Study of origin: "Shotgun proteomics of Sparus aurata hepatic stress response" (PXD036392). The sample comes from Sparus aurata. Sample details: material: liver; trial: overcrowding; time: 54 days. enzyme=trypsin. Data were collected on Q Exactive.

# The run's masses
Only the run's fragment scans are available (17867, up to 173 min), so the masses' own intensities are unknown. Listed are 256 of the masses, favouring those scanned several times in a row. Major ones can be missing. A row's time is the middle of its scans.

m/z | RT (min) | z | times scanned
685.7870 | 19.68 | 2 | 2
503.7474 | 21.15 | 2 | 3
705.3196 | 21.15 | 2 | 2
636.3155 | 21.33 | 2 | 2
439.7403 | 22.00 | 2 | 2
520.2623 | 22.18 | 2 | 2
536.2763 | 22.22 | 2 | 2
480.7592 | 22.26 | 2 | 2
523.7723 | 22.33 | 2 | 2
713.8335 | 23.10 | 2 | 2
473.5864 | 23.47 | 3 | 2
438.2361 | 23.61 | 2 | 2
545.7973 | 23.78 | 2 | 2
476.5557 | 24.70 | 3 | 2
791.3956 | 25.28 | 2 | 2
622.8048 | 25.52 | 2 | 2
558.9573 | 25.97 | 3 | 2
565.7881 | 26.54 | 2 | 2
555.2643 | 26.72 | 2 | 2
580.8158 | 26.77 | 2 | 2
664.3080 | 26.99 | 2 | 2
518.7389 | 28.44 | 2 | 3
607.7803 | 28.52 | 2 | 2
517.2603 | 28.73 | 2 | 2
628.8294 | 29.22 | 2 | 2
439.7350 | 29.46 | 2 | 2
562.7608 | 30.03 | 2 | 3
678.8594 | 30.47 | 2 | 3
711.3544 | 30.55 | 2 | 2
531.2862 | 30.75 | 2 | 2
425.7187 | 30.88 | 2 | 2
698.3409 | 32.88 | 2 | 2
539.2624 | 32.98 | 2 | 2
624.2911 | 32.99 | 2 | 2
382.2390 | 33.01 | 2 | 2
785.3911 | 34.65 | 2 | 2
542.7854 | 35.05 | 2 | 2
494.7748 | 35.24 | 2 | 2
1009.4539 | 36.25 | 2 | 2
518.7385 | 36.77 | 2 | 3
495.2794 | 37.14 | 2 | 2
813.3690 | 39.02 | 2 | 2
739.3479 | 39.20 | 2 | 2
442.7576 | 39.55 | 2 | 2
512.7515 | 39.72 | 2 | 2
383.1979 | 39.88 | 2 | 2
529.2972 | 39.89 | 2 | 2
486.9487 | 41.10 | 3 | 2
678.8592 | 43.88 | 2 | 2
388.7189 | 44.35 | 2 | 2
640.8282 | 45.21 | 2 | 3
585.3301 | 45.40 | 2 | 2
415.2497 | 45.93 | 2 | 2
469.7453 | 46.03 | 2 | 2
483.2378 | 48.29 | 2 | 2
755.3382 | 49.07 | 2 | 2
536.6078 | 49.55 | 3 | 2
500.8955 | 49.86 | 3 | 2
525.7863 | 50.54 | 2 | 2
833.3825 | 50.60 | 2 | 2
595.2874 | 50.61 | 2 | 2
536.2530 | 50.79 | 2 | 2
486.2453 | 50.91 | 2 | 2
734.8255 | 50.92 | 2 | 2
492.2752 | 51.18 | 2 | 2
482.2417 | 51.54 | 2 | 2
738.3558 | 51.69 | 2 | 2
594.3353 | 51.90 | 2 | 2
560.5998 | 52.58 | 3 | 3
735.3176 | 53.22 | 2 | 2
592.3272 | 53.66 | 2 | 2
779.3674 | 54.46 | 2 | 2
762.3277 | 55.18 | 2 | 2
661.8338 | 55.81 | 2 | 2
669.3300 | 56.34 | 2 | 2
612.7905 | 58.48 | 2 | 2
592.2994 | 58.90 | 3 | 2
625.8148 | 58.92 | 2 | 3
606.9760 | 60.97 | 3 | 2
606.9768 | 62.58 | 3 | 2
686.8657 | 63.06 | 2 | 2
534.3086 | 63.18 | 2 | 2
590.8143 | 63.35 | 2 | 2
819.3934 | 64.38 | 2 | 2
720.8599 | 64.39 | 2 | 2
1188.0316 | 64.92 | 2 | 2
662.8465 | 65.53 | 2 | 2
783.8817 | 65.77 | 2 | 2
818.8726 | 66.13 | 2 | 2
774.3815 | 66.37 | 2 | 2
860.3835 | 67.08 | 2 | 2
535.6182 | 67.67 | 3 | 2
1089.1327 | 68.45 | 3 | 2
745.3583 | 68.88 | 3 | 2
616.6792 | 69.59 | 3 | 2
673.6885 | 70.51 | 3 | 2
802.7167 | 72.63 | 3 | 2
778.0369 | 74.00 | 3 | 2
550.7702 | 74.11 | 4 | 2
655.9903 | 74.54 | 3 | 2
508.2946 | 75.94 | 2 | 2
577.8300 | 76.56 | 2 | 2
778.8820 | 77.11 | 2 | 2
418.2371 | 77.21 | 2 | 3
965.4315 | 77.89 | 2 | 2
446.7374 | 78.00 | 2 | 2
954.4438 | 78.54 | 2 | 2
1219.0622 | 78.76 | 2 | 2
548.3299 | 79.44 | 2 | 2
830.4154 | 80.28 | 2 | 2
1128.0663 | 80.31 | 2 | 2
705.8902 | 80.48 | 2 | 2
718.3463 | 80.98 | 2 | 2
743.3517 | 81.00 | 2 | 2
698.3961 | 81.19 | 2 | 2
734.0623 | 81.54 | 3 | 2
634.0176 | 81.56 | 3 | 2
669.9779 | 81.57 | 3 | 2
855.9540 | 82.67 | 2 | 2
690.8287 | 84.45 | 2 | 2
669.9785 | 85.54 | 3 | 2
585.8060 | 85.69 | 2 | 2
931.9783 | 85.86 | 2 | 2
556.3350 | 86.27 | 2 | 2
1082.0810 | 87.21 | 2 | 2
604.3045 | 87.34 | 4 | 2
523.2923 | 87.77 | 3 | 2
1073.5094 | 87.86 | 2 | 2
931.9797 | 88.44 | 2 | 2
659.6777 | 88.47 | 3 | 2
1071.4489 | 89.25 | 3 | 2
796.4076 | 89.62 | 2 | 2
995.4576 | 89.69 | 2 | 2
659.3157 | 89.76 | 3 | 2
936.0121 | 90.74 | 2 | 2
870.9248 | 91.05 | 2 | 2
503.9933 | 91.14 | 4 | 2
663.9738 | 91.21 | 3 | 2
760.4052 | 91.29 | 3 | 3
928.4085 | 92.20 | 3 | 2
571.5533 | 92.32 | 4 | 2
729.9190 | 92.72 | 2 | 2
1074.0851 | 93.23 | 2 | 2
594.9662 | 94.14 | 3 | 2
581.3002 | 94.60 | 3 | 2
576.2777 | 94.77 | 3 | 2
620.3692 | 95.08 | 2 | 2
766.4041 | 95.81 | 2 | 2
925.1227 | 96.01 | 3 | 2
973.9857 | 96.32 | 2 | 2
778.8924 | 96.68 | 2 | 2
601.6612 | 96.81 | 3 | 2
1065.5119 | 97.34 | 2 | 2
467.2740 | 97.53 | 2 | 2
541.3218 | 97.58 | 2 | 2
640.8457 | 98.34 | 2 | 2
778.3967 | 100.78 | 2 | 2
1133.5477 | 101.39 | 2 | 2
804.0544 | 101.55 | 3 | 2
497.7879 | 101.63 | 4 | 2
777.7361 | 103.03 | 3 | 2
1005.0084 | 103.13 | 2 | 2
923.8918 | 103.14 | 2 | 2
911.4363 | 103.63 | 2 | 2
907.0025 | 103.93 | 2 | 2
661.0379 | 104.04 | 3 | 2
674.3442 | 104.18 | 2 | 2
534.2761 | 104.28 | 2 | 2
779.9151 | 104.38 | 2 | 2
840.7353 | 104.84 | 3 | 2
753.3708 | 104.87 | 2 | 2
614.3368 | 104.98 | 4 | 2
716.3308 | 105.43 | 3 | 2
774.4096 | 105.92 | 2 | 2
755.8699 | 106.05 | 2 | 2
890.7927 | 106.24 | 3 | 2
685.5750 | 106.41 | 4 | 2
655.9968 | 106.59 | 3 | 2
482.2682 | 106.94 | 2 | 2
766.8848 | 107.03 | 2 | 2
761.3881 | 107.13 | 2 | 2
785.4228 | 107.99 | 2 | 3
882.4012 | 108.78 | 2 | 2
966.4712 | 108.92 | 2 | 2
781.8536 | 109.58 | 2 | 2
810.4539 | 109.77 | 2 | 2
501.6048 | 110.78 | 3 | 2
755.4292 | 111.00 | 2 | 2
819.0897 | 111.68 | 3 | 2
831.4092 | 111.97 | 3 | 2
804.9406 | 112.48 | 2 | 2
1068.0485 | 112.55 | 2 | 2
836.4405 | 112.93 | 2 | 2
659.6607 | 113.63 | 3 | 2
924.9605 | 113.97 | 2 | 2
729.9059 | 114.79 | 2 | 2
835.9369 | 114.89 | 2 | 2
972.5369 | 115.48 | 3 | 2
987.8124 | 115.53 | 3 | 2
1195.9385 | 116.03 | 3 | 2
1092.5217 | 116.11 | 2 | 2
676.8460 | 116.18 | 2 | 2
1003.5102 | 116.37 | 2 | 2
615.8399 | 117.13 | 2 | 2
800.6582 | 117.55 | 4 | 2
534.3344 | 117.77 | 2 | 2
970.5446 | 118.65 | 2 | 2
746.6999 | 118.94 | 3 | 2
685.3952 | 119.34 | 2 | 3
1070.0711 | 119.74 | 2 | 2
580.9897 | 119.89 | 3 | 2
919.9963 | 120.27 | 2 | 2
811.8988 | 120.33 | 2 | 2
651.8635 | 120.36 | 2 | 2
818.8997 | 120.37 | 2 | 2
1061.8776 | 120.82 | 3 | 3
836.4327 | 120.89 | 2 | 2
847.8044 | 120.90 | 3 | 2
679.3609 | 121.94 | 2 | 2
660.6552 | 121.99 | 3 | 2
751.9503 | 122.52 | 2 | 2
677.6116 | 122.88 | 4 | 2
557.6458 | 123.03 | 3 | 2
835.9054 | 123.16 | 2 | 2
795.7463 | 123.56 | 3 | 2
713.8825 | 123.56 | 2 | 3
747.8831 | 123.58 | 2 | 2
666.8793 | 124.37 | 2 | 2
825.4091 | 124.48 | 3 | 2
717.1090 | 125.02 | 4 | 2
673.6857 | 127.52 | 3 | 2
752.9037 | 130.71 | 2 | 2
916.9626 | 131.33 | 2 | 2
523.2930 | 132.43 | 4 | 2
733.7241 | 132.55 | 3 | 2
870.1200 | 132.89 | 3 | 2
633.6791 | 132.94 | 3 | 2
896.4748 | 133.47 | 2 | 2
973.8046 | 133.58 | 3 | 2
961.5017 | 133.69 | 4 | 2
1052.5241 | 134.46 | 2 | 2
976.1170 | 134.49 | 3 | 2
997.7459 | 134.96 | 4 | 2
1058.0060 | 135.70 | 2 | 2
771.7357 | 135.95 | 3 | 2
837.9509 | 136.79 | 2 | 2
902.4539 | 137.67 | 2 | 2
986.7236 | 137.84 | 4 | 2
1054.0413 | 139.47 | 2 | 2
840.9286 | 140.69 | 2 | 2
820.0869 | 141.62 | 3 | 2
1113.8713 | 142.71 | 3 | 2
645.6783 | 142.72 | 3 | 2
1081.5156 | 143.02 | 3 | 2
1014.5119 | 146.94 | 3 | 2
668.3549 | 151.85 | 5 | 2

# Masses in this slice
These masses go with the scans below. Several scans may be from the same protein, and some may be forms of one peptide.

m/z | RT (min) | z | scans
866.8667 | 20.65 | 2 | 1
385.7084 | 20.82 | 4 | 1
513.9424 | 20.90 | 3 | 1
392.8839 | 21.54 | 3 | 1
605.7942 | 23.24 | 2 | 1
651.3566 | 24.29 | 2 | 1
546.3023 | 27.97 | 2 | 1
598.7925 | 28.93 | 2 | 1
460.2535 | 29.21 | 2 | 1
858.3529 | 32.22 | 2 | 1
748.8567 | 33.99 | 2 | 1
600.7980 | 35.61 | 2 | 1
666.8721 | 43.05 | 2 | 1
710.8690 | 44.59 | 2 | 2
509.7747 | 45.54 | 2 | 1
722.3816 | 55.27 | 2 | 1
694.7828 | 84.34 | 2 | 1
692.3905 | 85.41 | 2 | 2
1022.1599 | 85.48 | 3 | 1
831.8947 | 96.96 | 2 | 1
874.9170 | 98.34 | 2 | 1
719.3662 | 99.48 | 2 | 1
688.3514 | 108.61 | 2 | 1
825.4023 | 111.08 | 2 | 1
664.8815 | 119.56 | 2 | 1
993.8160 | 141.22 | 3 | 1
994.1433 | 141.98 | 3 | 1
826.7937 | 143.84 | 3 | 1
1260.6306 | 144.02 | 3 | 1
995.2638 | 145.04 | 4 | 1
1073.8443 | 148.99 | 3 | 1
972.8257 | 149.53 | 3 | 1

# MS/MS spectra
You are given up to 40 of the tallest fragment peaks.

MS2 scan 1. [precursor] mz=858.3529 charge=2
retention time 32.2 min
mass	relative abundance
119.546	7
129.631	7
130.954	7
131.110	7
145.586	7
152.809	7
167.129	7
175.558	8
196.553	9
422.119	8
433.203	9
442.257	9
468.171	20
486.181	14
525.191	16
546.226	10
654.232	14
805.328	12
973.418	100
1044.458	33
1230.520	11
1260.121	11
Peak assignments: 433.203 [y3] | 468.171 [b5-H2O] | 486.181 [b5] | 525.191 [b6-H2O] | 654.232 [b7-H2O] | 805.328 [y7] | 973.418 [y9] | 1044.458 [y10] | 1230.520 [y12]
Putative peptide: (pyro)-QESGTGEAPAAGEDEER
How sure: 0.90
Could also be: none

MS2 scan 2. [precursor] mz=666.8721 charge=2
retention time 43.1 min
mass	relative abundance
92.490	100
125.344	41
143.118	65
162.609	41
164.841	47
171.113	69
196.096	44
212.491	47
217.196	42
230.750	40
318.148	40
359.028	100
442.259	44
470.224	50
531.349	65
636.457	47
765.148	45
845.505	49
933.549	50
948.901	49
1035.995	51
Peak assignments: 143.118 [a2] | 171.113 [b2] | 470.224 [b5-H2O] | 531.349 [y5] | 845.505 [y8]
Putative peptide: VAETSSVQAVTIK
How sure: 0.90
Could also be: none

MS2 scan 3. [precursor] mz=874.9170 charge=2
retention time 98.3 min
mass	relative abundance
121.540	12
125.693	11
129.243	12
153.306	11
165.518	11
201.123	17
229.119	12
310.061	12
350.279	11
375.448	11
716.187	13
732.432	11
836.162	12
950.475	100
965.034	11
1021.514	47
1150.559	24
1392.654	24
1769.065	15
Peak assignments: 201.123 [a2] | 229.119 [b2] | 950.475 [y8] | 1021.514 [y9] | 1150.559 [y10] | 1392.654 [y12]
Putative peptide: DLQNQEAPEAMAYLR
How sure: 0.90
Could also be: none

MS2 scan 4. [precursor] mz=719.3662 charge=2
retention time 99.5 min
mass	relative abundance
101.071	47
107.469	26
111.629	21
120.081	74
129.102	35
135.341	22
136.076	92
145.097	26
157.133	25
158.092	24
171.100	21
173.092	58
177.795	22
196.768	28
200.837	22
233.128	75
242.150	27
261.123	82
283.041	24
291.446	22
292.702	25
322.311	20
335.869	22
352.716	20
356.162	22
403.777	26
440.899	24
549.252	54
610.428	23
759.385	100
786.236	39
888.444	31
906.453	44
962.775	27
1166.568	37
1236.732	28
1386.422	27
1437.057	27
Peak assignments: 120.081 [Imm-F] | 129.102 [y1-H2O] | 136.076 [Imm-Y] | 145.097 [a2] | 173.092 [b2] | 549.252 [y5] | 759.385 [y7] | 888.444 [y8-H2O] | 906.453 [y8] | 1166.568 [y10]
Putative peptide: TAVPYFPLN(deam)GETK
How sure: 0.75
Could also be: none

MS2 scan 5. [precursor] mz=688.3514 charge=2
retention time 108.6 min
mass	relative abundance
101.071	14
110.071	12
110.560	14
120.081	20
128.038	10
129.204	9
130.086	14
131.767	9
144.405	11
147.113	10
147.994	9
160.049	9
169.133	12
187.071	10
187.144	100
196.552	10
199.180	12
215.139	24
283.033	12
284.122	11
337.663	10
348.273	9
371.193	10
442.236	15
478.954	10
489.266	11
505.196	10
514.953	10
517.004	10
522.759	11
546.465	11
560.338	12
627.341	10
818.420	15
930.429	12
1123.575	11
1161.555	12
Peak assignments: 130.086 [y1-NH3] | 147.113 [y1] | 187.144 [a2] | 215.139 [b2] | 560.338 [y6] | 818.420 [y8] | 1161.555 [y11]
Putative peptide: TIDDLEEALASAK
How sure: 0.90
Could also be: none

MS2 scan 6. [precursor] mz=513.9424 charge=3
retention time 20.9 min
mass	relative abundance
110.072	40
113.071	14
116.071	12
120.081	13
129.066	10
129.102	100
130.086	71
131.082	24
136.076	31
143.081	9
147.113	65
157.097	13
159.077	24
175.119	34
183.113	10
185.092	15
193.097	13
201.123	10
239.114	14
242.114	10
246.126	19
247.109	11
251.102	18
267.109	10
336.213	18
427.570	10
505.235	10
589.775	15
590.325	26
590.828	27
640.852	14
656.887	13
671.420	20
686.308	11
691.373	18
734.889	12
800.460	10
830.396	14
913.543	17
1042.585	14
Peak assignments: 110.072 [Imm-H] | 129.102 [y1-H2O] | 130.086 [y1-NH3] | 131.082 [a2] | 147.113 [y1] | 159.077 [b2] | 239.114 [int. TH] | 242.114 [b3-H2O] | 267.109 [int. HE] | 336.213 [y6(2+)] | 427.570 [y11(3+)] | 590.325 [y10(2+)] | 590.828 [y10(2+) isotope] | 640.852 [y11(2+)] | 671.420 [y6] | 691.373 [y12(2+)] | 734.889 [y13(2+)] | 800.460 [y7] | 913.543 [y8] | 1042.585 [y9]
Putative peptide: ASTTHELEGRPTIK
How sure: 0.99
Could also be: none

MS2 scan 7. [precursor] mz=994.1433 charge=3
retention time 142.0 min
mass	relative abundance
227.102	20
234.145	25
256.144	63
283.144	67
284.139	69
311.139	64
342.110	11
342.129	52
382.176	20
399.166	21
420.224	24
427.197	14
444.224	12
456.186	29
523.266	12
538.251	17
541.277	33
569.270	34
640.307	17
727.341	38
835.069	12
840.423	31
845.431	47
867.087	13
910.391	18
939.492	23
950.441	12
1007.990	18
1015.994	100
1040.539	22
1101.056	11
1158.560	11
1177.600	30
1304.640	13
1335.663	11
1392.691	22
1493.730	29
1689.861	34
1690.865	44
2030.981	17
Peak assignments: 227.102 [int. PE] | 234.145 [y2] | 256.144 [int. PW-CO] | 283.144 [a2] | 284.139 [int. PW] | 311.139 [b2] | 342.129 [int. PED] | 382.176 [b3] | 399.166 [int. PWN(deam)] | 420.224 [y3] | 456.186 [int. PWN(deam)G] | 538.251 [int. PEDPV] | 569.270 [int. PWN(deam)GI] | 727.341 [y6] | 840.423 [y7] | 845.431 [y16(2+)] | 867.087 [y24(3+)] | 939.492 [y8] | 950.441 [b8] | 1015.994 [y19(2+)] | 1040.539 [y9] | 1101.056 [y21(2+)] | 1158.560 [y22(2+)] | 1177.600 [y10] | 1335.663 [y12] | 1392.691 [y13] | 1493.730 [y14] | 1689.861 [y16] | 1690.865 [y16 isotope] | 2030.981 [y19]
Putative peptide: YFAPWN(deam)GIPEDPVTGSAHTVLGSYWSK
How sure: 0.98
Could also be: none

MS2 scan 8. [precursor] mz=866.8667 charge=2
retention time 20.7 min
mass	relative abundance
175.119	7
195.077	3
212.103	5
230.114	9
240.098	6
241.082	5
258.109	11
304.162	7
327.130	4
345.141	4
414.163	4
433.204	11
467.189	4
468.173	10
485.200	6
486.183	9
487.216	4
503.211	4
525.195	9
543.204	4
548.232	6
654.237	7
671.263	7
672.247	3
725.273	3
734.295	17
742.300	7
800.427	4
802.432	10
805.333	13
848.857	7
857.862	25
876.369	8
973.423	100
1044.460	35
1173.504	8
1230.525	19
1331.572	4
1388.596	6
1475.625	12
Against scan 1, the neutral mass is about 17.03 Da heavier. The peaks in common include that scan's y3, y7, y9, y10 and y12. Moved by the same mass: that scan's b5 to 503.211.
Peak assignments: 175.119 [y1] | 230.114 [a2] | 240.098 [b2-H2O] | 241.082 [b2-NH3] | 258.109 [b2] | 304.162 [y2] | 327.130 [b3-H2O] | 345.141 [b3] | 433.204 [y3] | 485.200 [b5-H2O] | 486.183 [b5-NH3] | 487.216 [y9(2+)] | 503.211 [b5] | 543.204 [b6-NH3] | 548.232 [y4] | 671.263 [b7-H2O] | 672.247 [b7-NH3] | 734.295 [y6] | 742.300 [b8-H2O] | 805.333 [y7] | 857.862 [p-H2O(2+)] | 876.369 [y8] | 973.423 [y9] | 1044.460 [y10] | 1173.504 [y11] | 1230.525 [y12] | 1331.572 [y13] | 1388.596 [y14] | 1475.625 [y15]
Putative peptide: QESGTGEAPAAGEDEER
How sure: 0.99
Could also be: none

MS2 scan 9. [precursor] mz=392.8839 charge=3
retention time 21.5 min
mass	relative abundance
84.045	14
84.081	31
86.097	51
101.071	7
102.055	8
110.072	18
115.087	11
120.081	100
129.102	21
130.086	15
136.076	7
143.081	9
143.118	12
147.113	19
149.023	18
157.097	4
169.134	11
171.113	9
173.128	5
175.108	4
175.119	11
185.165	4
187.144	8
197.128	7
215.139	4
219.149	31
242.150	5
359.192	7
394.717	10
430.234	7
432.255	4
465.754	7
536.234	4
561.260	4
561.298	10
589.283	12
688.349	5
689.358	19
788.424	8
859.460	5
Peak assignments: 84.045 [Imm-E-H2O] | 84.081 [Imm-K-NH3] | 101.071 [Imm-Q] | 102.055 [Imm-E] | 115.087 [int. AA-CO] | 120.081 [Imm-F] | 129.102 [y1-H2O] | 130.086 [y1-NH3] | 143.081 [int. AA] | 143.118 [int. VA-CO] | 147.113 [y1] | 171.113 [int. VA] | 219.149 [a2] | 242.150 [int. VAA] | 394.717 [y6(2+)] | 430.234 [y7(2+)] | 432.255 [y3] | 465.754 [y8(2+)] | 561.298 [y4] | 689.358 [y5] | 788.424 [y6] | 859.460 [y7]
Putative peptide: FVAAVQEREK
How sure: 0.99
Could also be: none

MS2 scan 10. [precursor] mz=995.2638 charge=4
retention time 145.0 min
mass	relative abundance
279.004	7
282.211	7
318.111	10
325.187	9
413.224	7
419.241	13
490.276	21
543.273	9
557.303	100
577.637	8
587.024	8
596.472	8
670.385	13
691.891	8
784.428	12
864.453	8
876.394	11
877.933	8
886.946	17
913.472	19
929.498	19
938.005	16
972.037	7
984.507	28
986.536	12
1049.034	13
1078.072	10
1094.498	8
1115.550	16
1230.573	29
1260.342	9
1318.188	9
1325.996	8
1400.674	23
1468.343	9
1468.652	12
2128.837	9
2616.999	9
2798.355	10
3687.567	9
Peak assignments: 318.111 [int. DMA] | 325.187 [int. NIP] | 557.303 [y5] | 670.385 [y6] | 784.428 [y7] | 913.472 [y8] | 929.498 [b16-NH3(2+)] | 938.005 [b16(2+)] | 984.507 [y9] | 1078.072 [b19-NH3(2+)] | 1115.550 [y10] | 1230.573 [y11] | 1318.188 [b23(2+)] | 1400.674 [y13]
Putative peptide: QTSIPIEHRVPFLEINIPSMFQGIDMAENLPTSPR
How sure: 0.90
Could also be: none

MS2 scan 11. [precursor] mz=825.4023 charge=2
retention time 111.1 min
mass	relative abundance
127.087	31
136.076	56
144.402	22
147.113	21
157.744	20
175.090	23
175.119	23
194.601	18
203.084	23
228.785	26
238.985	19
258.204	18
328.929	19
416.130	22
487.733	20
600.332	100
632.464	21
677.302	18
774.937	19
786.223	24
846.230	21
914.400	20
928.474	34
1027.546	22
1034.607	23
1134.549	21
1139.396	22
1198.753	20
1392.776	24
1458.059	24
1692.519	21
Peak assignments: 136.076 [Imm-Y] | 147.113 [y1] | 175.090 [a2] | 203.084 [b2] | 600.332 [y5] | 928.474 [y8] | 1027.546 [y9]
Putative peptide: AMYWAVDNVPELNK
How sure: 0.90
Could also be: none

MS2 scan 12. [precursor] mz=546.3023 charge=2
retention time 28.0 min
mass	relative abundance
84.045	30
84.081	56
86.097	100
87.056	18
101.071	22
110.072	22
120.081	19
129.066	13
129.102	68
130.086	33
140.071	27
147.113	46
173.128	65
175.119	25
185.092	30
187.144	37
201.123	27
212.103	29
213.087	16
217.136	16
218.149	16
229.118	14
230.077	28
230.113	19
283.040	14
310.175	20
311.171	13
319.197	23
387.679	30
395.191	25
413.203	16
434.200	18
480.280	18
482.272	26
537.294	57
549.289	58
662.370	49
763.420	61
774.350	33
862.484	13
Peak assignments: 84.045 [Imm-E-H2O] | 84.081 [Imm-K-NH3] | 86.097 [Imm-L/I] | 101.071 [a1] | 129.102 [y1-H2O] | 130.086 [y1-NH3] | 147.113 [y1] | 201.123 [y2-NH3] | 212.103 [b2-H2O] | 213.087 [b2-NH3] | 218.149 [y2] | 230.113 [b2] | 311.171 [b3-H2O] | 319.197 [y3] | 413.203 [b4-NH3] | 482.272 [y9(2+)] | 537.294 [p-H2O(2+)] | 549.289 [y5] | 662.370 [y6] | 763.420 [y7] | 862.484 [y8]
Putative peptide: QTVTLTETAK
How sure: 0.99
Could also be: none

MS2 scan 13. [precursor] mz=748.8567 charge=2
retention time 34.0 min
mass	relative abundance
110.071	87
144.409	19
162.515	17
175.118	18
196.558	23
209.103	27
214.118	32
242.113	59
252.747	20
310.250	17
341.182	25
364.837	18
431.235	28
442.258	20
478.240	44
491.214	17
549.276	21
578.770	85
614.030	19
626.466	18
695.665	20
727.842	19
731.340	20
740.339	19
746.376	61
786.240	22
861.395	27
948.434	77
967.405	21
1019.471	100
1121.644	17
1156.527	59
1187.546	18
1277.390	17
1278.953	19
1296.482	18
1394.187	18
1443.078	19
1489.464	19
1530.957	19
Peak assignments: 110.071 [Imm-H] | 175.118 [y1] | 209.103 [int. HA] | 214.118 [a2] | 242.113 [b2] | 341.182 [b3] | 431.235 [y4] | 478.240 [b4] | 549.276 [b5] | 578.770 [y11(2+)] | 740.339 [p-NH3(2+)] | 746.376 [y7] | 861.395 [y8] | 948.434 [y9] | 1019.471 [y10] | 1156.527 [y11]
Putative peptide: (fo)-NVVHASDSVEGAQR
How sure: 0.85
Could also be: none

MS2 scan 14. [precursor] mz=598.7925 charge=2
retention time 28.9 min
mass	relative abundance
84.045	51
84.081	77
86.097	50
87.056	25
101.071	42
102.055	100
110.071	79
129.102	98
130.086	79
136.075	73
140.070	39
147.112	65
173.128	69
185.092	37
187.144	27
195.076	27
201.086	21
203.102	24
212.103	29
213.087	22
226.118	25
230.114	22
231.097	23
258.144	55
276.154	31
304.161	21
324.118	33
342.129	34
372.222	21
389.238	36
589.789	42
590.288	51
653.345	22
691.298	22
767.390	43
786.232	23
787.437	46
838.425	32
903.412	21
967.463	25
Peak assignments: 84.045 [Imm-E-H2O] | 84.081 [Imm-K-NH3] | 86.097 [Imm-L/I] | 87.056 [Imm-N] | 101.071 [a1] | 102.055 [Imm-E] | 129.102 [y1-H2O] | 130.086 [y1-NH3] | 136.075 [Imm-Y] | 147.112 [y1] | 201.086 [int. EA] | 203.102 [int. TE-CO] | 212.103 [b2-H2O] | 213.087 [b2-NH3] | 230.114 [b2] | 231.097 [int. TE] | 258.144 [y2-H2O] | 276.154 [y2] | 342.129 [b3-NH3] | 389.238 [y3] | 589.789 [p-H2O(2+)] | 590.288 [p-H2O(2+) isotope] | 653.345 [y5] | 767.390 [y6] | 838.425 [y7] | 903.412 [b8-H2O] | 967.463 [y8]
Putative peptide: QTEANTYLEK
How sure: 0.99
Could also be: none

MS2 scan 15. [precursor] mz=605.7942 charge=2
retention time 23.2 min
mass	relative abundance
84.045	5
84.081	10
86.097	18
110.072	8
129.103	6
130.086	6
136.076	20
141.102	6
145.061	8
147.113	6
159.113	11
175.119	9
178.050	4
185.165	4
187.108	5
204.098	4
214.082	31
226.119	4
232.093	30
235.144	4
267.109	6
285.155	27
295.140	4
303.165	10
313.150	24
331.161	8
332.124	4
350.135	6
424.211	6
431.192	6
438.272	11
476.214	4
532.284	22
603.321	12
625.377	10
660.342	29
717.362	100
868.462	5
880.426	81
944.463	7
Peak assignments: 136.076 [Imm-Y] | 145.061 [b2] | 159.113 [int. SV-CO] | 175.119 [y1] | 187.108 [int. SV] | 204.098 [a3] | 214.082 [b3-H2O] | 232.093 [b3] | 303.165 [a4] | 313.150 [b4-H2O] | 331.161 [b4] | 476.214 [b5-H2O] | 532.284 [y6] | 603.321 [y7] | 660.342 [y8] | 717.362 [y9] | 880.426 [y10]
Putative peptide: SGSVYGGAGGSGVR
How sure: 0.99
Could also be: none

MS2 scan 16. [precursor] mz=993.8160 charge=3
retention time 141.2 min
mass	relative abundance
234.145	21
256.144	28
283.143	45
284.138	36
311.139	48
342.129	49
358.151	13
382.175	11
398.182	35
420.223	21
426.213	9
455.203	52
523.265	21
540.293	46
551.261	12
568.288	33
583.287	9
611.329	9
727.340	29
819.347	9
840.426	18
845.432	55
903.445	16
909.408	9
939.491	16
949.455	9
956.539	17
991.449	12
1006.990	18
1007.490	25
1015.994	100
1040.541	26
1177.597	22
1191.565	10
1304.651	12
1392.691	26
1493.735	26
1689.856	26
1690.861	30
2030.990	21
Against scan 7, this peptide measures about 0.98 Da lighter. The peaks in common include that scan's y9, y10, y13, y14, y16, y16(2+), y19 and y19(2+). Shifted by that mass: scan 7's b8 to 949.455.
Peak assignments: 234.145 [y2] | 256.144 [int. PW-CO] | 283.143 [a2] | 284.138 [int. PW] | 311.139 [b2] | 342.129 [int. PED] | 358.151 [int. WNG] | 382.175 [b3] | 398.182 [int. PWN] | 420.223 [y3] | 455.203 [int. PWNG] | 568.288 [int. PWNGI] | 583.287 [y4] | 727.340 [y6] | 819.347 [b7-NH3] | 840.426 [y7] | 845.432 [y16(2+)] | 939.491 [y8] | 949.455 [b8] | 1006.990 [y19-H2O(2+)] | 1007.490 [y19-H2O(2+) isotope] | 1015.994 [y19(2+)] | 1040.541 [y9] | 1177.597 [y10] | 1392.691 [y13] | 1493.735 [y14] | 1689.856 [y16] | 1690.861 [y16 isotope] | 2030.990 [y19]
Putative peptide: YFAPWNGIPEDPVTGSAHTVLGSYWSK
How sure: 0.99
Could also be: none

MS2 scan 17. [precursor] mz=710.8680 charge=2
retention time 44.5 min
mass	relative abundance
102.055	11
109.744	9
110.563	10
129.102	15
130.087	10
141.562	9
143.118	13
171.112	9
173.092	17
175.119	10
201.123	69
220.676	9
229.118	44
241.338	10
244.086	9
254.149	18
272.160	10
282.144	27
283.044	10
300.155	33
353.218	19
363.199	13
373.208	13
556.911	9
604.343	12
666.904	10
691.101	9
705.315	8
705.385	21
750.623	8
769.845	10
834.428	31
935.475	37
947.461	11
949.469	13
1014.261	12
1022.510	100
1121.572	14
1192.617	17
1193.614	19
Peak assignments: 102.055 [a1] | 143.118 [int. VA-CO] | 171.112 [int. VA] | 175.119 [y1] | 201.123 [a2] | 229.118 [b2] | 272.160 [a3] | 282.144 [b3-H2O] | 300.155 [b3] | 363.199 [y3] | 604.343 [y5] | 705.385 [y6] | 834.428 [y7] | 935.475 [y8] | 1022.510 [y9] | 1121.572 [y10] | 1192.617 [y11] | 1193.614 [y11 isotope]
Putative peptide: EVAVSTETLQTSR
How sure: 0.99
Could also be: none

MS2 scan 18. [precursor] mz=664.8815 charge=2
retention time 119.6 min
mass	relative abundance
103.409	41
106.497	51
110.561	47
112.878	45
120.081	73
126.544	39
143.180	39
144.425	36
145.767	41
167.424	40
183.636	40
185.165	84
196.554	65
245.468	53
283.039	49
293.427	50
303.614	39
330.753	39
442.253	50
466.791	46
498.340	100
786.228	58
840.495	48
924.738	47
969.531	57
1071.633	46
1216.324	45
Peak assignments: 120.081 [Imm-F] | 185.165 [a2] | 498.340 [y4] | 840.495 [y8] | 969.531 [y9]
Putative peptide: IVFEGGIDPLLR
How sure: 0.90
Could also be: none

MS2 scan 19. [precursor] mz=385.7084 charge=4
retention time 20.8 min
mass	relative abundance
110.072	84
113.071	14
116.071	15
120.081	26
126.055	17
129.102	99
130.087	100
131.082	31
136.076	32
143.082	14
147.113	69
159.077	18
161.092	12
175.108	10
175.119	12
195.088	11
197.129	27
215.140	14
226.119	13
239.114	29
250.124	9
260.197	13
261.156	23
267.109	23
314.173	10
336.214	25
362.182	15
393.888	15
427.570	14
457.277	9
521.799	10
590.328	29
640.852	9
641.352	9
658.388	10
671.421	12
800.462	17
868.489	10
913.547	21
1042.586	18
The same neutral mass as scan 6, at another charge and at about the same time. The peaks in common include scan 6's y6, y6(2+), y7, y8, y9, y10(2+), y11(2+) and y11(3+).
Peak assignments: 110.072 [Imm-H] | 129.102 [y1-H2O] | 130.087 [y1-NH3] | 131.082 [a2] | 147.113 [y1] | 159.077 [b2] | 197.129 [int. TI-H2O] | 215.140 [int. TI] | 239.114 [int. TH] | 260.197 [y2] | 267.109 [int. HE] | 336.214 [y6(2+)] | 393.888 [y10(3+)] | 427.570 [y11(3+)] | 457.277 [y8(2+)] | 521.799 [y9(2+)] | 590.328 [y10(2+)] | 640.852 [y11(2+)] | 641.352 [y11(2+) isotope] | 671.421 [y6] | 800.462 [y7] | 913.547 [y8] | 1042.586 [y9]
Putative peptide: ASTTHELEGRPTIK
How sure: 0.99
Could also be: none

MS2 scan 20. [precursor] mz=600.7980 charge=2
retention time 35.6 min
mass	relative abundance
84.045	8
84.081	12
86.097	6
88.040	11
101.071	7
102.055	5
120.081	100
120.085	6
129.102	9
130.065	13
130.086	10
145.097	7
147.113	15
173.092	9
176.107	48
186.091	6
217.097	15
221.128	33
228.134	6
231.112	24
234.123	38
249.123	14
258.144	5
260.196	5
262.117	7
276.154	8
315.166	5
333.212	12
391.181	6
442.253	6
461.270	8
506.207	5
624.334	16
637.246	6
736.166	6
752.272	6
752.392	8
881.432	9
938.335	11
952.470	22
Peak assignments: 84.045 [Imm-E-H2O] | 84.081 [Imm-K-NH3] | 101.071 [Imm-Q] | 102.055 [Imm-E] | 120.081 [Imm-F] | 129.102 [y1-H2O] | 130.086 [y1-NH3] | 145.097 [int. TA-CO] | 147.113 [y1] | 173.092 [int. TA] | 221.128 [a2] | 231.112 [b2-H2O] | 249.123 [b2] | 315.166 [int. QSV] | 333.212 [y3] | 461.270 [y4] | 624.334 [y5] | 752.392 [y6] | 881.432 [y7] | 952.470 [y8]
Putative peptide: FTAEQYQSVK
How sure: 0.99
Could also be: none
Probable co-eluting peptide: NFGEDMDDEK, 2+, precursor 600.23. Ions: 262.117 [b2] | 276.154 [y2] | 391.181 [y3] | 506.207 [y4] | 637.246 [y5] | 752.272 [y6] | 938.335 [y8]

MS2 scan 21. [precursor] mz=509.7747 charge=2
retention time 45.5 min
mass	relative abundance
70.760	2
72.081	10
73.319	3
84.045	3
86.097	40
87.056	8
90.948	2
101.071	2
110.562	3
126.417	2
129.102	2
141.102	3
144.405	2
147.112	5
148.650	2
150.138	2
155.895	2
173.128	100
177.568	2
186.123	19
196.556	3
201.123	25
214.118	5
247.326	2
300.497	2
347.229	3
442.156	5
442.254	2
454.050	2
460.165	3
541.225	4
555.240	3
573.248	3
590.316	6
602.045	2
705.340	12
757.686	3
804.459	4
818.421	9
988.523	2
Peak assignments: 72.081 [Imm-V] | 84.045 [Imm-E-H2O] | 86.097 [Imm-L/I] | 87.056 [Imm-N] | 129.102 [y1-H2O] | 147.112 [y1] | 173.128 [a2] | 201.123 [b2] | 347.229 [y3] | 460.165 [int. DENT] | 590.316 [y5] | 705.340 [y6] | 818.421 [y7]
Putative peptide: SLLDENTVK
How sure: 0.99
Could also be: none

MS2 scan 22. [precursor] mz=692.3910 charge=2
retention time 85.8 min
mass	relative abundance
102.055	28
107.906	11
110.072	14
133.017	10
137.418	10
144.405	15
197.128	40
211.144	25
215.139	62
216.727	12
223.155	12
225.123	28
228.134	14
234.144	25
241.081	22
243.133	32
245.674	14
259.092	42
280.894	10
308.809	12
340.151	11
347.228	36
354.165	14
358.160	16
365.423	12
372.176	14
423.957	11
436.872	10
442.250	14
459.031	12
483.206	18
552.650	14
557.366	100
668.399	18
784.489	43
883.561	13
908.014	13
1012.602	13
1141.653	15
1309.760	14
Peak assignments: 102.055 [a1] | 211.144 [int. PI] | 215.139 [a2] | 225.123 [b2-H2O] | 228.134 [int. VQ] | 234.144 [y2] | 241.081 [int. EE-H2O] | 243.133 [b2] | 259.092 [int. EE] | 340.151 [int. EEV-H2O] | 347.228 [y3] | 354.165 [b3-H2O] | 358.160 [int. EEV] | 372.176 [b3] | 483.206 [b4-H2O] | 557.366 [y5] | 668.399 [y6-NH3] | 784.489 [y7] | 883.561 [y8] | 1012.602 [y9] | 1141.653 [y10]
Putative peptide: ELEEVVQPIISK
How sure: 0.99
Could also be: none

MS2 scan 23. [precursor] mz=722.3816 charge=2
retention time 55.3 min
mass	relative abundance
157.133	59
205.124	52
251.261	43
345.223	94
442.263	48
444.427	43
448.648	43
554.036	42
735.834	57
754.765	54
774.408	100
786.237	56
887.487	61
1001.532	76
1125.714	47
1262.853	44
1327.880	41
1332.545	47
Peak assignments: 157.133 [a2] | 345.223 [y3] | 774.408 [y7] | 887.487 [y8] | 1001.532 [y9]
Putative peptide: IAGNSNLNTVDGLR
How sure: 0.90
Could also be: none

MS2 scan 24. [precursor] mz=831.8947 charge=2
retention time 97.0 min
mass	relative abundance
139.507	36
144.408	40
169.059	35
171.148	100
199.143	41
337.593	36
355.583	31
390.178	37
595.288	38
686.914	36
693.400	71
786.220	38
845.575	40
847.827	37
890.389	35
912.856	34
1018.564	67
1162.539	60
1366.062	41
Peak assignments: 171.148 [a2] | 199.143 [b2] | 1162.539 [y12]
Putative peptide: VVGNMGDAMEAADAAIK
How sure: 0.60
Could also be: none

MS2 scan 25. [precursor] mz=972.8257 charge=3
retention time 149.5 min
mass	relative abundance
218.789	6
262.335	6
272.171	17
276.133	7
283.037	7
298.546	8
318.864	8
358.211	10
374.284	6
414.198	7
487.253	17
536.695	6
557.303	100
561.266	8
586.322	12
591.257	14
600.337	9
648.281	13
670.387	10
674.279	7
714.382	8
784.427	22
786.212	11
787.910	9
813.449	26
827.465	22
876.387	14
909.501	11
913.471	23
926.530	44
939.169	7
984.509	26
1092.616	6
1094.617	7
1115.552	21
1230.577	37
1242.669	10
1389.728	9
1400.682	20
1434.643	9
Compared with scan 10, the neutral mass is about 1061.57 Da lighter. Recurring here: that scan's y5, y6, y7, y8, y9, y10, y11 and y13.
Peak assignments: 272.171 [y2] | 276.133 [int. FQ] | 358.211 [int. PFL] | 414.198 [int. QGID] | 487.253 [int. PFLE] | 557.303 [y5] | 586.322 [b5] | 591.257 [int. PSMFQ] | 600.337 [int. PFLEI] | 648.281 [int. PSMFQG] | 670.387 [y6] | 714.382 [int. PFLEIN] | 784.427 [y7] | 813.449 [b7] | 909.501 [b8-NH3] | 913.471 [y8] | 926.530 [b8] | 984.509 [y9] | 1092.616 [b10-H2O] | 1115.552 [y10] | 1230.577 [y11] | 1400.682 [y13]
Putative peptide: VPFLEINIPSMFQGIDMAENLPTSPR
How sure: 0.90
Could also be: none

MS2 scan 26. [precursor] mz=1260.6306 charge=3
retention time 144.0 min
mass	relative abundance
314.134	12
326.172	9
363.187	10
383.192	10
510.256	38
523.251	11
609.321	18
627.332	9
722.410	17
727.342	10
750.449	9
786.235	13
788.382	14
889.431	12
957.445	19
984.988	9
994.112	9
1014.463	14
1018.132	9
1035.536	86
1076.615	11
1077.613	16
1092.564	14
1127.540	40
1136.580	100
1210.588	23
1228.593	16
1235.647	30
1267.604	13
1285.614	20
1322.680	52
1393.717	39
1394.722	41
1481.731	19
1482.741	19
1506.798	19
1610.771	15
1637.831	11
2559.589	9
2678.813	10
Peak assignments: 314.134 [int. PTD] | 326.172 [int. PVE] | 363.187 [y3] | 383.192 [int. GPVE] | 510.256 [y4] | 609.321 [y5] | 722.410 [y6] | 957.445 [b9] | 984.988 [b20(2+)] | 1014.463 [b10] | 1035.536 [y9] | 1127.540 [b11] | 1136.580 [y10] | 1210.588 [b12-H2O] | 1228.593 [b12] | 1235.647 [y11] | 1267.604 [b13-H2O] | 1285.614 [b13] | 1322.680 [y12] | 1393.717 [y13] | 1394.722 [y13 isotope] | 1481.731 [b15] | 1482.741 [b15 isotope] | 1506.798 [y14] | 1610.771 [b16] | 1637.831 [y15]
Putative peptide: IDFTASHNAGLTGPVEGTLSSSMLASVTPTDLVFDTK
How sure: 0.99
Could also be: none

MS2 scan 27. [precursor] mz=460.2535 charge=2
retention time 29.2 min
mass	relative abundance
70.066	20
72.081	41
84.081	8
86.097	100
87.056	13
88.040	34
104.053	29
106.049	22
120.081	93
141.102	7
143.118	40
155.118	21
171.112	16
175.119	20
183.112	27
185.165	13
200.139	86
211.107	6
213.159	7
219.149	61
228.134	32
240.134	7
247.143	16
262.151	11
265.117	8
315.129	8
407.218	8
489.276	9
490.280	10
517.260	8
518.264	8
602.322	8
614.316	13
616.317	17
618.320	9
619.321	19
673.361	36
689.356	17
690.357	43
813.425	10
Peak assignments: 72.081 [Imm-V] | 120.081 [Imm-F] | 175.119 [y1] | 219.149 [a2] | 247.143 [b2] | 602.322 [y5] | 673.361 [y6]
Putative peptide: FVAAVQER
How sure: 0.90
Could also be: none

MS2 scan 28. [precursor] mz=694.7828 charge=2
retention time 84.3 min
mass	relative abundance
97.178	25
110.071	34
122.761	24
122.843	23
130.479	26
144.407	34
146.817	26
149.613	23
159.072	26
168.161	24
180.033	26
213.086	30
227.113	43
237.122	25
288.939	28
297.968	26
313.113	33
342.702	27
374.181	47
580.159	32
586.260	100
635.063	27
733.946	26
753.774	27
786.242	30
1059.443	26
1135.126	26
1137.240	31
Peak assignments: 110.071 [Imm-H] | 227.113 [y2] | 313.113 [b3-H2O] | 374.181 [y3] | 586.260 [y5]
Putative peptide: DNTEDDIPDFHA
How sure: 0.80
Could also be: none

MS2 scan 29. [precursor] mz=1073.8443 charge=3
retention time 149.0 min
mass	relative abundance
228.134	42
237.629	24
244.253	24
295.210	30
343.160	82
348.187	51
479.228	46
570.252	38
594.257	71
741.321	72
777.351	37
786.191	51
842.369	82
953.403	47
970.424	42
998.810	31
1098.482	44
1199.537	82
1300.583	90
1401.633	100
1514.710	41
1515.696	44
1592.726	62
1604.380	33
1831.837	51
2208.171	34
Peak assignments: 228.134 [b2] | 343.160 [b3] | 348.187 [y3] | 479.228 [y4] | 594.257 [y5] | 741.321 [y6] | 842.369 [y7] | 953.403 [y8-NH3] | 970.424 [y8] | 1098.482 [y9] | 1199.537 [y10] | 1300.583 [y11] | 1401.633 [y12] | 1514.710 [y13] | 1592.726 [b14]
Putative peptide: VQDFSLWENTGLSDILTTTQQTFDMNSK
How sure: 0.99
Could also be: none

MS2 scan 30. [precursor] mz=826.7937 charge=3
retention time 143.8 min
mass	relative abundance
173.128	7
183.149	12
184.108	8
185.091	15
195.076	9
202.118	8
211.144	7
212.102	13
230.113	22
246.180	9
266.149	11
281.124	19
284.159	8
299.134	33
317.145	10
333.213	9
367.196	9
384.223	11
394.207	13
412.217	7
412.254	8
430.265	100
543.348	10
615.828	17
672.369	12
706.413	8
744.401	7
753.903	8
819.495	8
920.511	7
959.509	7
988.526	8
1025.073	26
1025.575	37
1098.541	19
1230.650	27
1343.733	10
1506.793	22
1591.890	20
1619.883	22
Peak assignments: 183.149 [int. IP-CO] | 185.091 [int. PS] | 202.118 [a2] | 211.144 [int. IP] | 212.102 [b2-H2O] | 230.113 [b2] | 246.180 [y2] | 266.149 [int. PSV-H2O] | 284.159 [int. PSV] | 299.134 [b3-H2O] | 317.145 [b3] | 333.213 [y3] | 412.217 [b4-H2O] | 412.254 [y4-H2O] | 430.265 [y4] | 543.348 [y5] | 706.413 [y6] | 744.401 [int. PIYDRV] | 819.495 [y7] | 959.509 [b16-H2O(2+)]
Putative peptide: QTSIPIYDRVPFLEIYIPSVK
How sure: 0.90
Could also be: none

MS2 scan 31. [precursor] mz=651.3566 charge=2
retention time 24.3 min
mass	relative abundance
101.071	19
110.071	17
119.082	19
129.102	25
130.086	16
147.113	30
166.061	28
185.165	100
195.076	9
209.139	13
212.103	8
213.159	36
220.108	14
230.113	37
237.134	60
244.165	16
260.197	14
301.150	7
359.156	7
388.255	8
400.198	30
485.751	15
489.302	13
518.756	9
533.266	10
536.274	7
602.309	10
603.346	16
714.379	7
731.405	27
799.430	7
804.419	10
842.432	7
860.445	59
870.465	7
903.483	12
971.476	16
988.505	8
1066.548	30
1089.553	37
Peak assignments: 101.071 [Imm-Q] | 129.102 [y1-H2O] | 130.086 [y1-NH3] | 147.113 [y1] | 185.165 [a2] | 212.103 [int. TQ-H2O] | 213.159 [b2] | 230.113 [int. TQ] | 260.197 [y2] | 359.156 [int. TQE] | 388.255 [y3] | 485.751 [y8-H2O(2+)] | 489.302 [y4] | 536.274 [y9-H2O(2+)] | 603.346 [y5] | 714.379 [y6-NH3] | 731.405 [y6] | 842.432 [y7-H2O] | 860.445 [y7] | 971.476 [y8-NH3] | 988.505 [y8] | 1089.553 [y9]
Putative peptide: LVTQEQNTQIK
How sure: 0.99
Could also be: none

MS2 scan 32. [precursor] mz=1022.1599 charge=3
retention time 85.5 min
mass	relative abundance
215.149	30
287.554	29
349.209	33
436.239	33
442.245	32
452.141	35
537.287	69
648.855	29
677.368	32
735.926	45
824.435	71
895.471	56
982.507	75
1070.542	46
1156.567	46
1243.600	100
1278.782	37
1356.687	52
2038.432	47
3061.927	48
Peak assignments: 349.209 [y3] | 436.239 [y4] | 537.287 [y5] | 824.435 [y8] | 895.471 [y9] | 982.507 [y10] | 1156.567 [y12] | 1243.600 [y13] | 1356.687 [y14]
Putative peptide: LLDGEGGGSISSSSLSSSSLSSSSASTVTSTTK
How sure: 0.90
Could also be: none

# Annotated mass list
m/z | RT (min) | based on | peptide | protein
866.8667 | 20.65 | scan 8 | QESGTGEAPAAGEDEER | DENR
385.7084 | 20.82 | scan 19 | ASTTHELEGRPTIK | pum2
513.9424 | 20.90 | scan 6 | ASTTHELEGRPTIK | pum2
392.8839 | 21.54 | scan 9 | FVAAVQEREK | gstk1
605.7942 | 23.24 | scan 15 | SGSVYGGAGGSGVR | Keratin, type I cytoskeletal 13-like (A0A671WEC4) (or a close relative)
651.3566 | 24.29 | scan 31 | LVTQEQNTQIK | pum2
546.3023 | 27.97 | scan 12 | QTVTLTETAK | pum2
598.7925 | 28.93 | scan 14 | QTEANTYLEK | a variant or close relative of Proteasome subunit alpha type (A0A671VIW7)
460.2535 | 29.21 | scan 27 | FVAAVQER | gstk1
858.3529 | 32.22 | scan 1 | (pyro)-QESGTGEAPAAGEDEER | DENR
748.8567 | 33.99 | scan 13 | (fo)-NVVHASDSVEGAQR | NME4
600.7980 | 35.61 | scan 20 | FTAEQYQSVK | ABHD14B
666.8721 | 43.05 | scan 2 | VAETSSVQAVTIK | pum2
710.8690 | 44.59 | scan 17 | EVAVSTETLQTSR | Keratin, type I cytoskeletal 13-like (A0A671WEC4) (or a close relative)
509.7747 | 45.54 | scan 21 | SLLDENTVK | fga
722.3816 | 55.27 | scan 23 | IAGNSNLNTVDGLR | pum2
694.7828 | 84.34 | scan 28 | DNTEDDIPDFHA (uncertain) | fga, if the peptide is right
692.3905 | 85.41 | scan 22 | ELEEVVQPIISK | HSPA5
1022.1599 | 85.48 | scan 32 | LLDGEGGGSISSSSLSSSSLSSSSASTVTSTTK | Keratin, type I cytoskeletal 13-like (A0A671WEC4) (or a close relative)
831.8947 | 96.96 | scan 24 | VVGNMGDAMEAADAAIK (uncertain) | pum2, if the peptide is right
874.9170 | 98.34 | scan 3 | DLQNQEAPEAMAYLR | pum2
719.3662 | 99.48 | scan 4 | TAVPYFPLN(deam)GETK (uncertain) | pum2, if the peptide is right
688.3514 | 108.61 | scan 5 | TIDDLEEALASAK | Tropomyosin alpha-3 chain-like (A0A671UX99)
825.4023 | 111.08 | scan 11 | AMYWAVDNVPELNK | pum2
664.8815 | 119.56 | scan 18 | IVFEGGIDPLLR | mpx
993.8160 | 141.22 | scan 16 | YFAPWNGIPEDPVTGSAHTVLGSYWSK | PBLD
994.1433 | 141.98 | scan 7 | YFAPWN(deam)GIPEDPVTGSAHTVLGSYWSK | PBLD
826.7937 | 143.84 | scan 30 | QTSIPIYDRVPFLEIYIPSVK | Sulfotransferase (A0A671VKQ3)
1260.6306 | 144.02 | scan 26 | IDFTASHNAGLTGPVEGTLSSSMLASVTPTDLVFDTK | pum2
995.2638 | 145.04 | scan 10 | QTSIPIEHRVPFLEINIPSMFQGIDMAENLPTSPR | a variant or close relative of Sulfotransferase (A0A671VKQ3)
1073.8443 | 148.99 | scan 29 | VQDFSLWENTGLSDILTTTQQTFDMNSK | pum2
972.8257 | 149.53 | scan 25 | VPFLEINIPSMFQGIDMAENLPTSPR | a variant or close relative of Sulfotransferase (A0A671VKQ3)

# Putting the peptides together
- Scans 2, 3, 6, 11, 12, 19, 23, 26, 29 and 31: 9 peptides of Vitellogenin domain-containing protein (pum2, A0A671W5P2). These scans cover residues 273-282, 565-575, 697-710, 740-754, 1120-1132, 1778-1791, 2363-2399, 2495-2522 and 2597-2610 of its 3065 residues. Scans 4 and 24 may belong here too.
- Scans 9 and 27: 2 peptides of Glutathione S-transferase kappa (gstk1, A0A671WAQ9). These scans cover residues 101-110 of its 227 residues.
- Scans 10, 25 and 30: 3 peptides of Sulfotransferase (LOC115584909, A0A671VKQ3) or of its close relatives.
- Scans 15, 17 and 32: 3 peptides of Keratin, type I cytoskeletal 13-like (LOC115575999, A0A671WEC4). These scans cover residues 23-36, 300-312 and 402-434 of its 461 residues.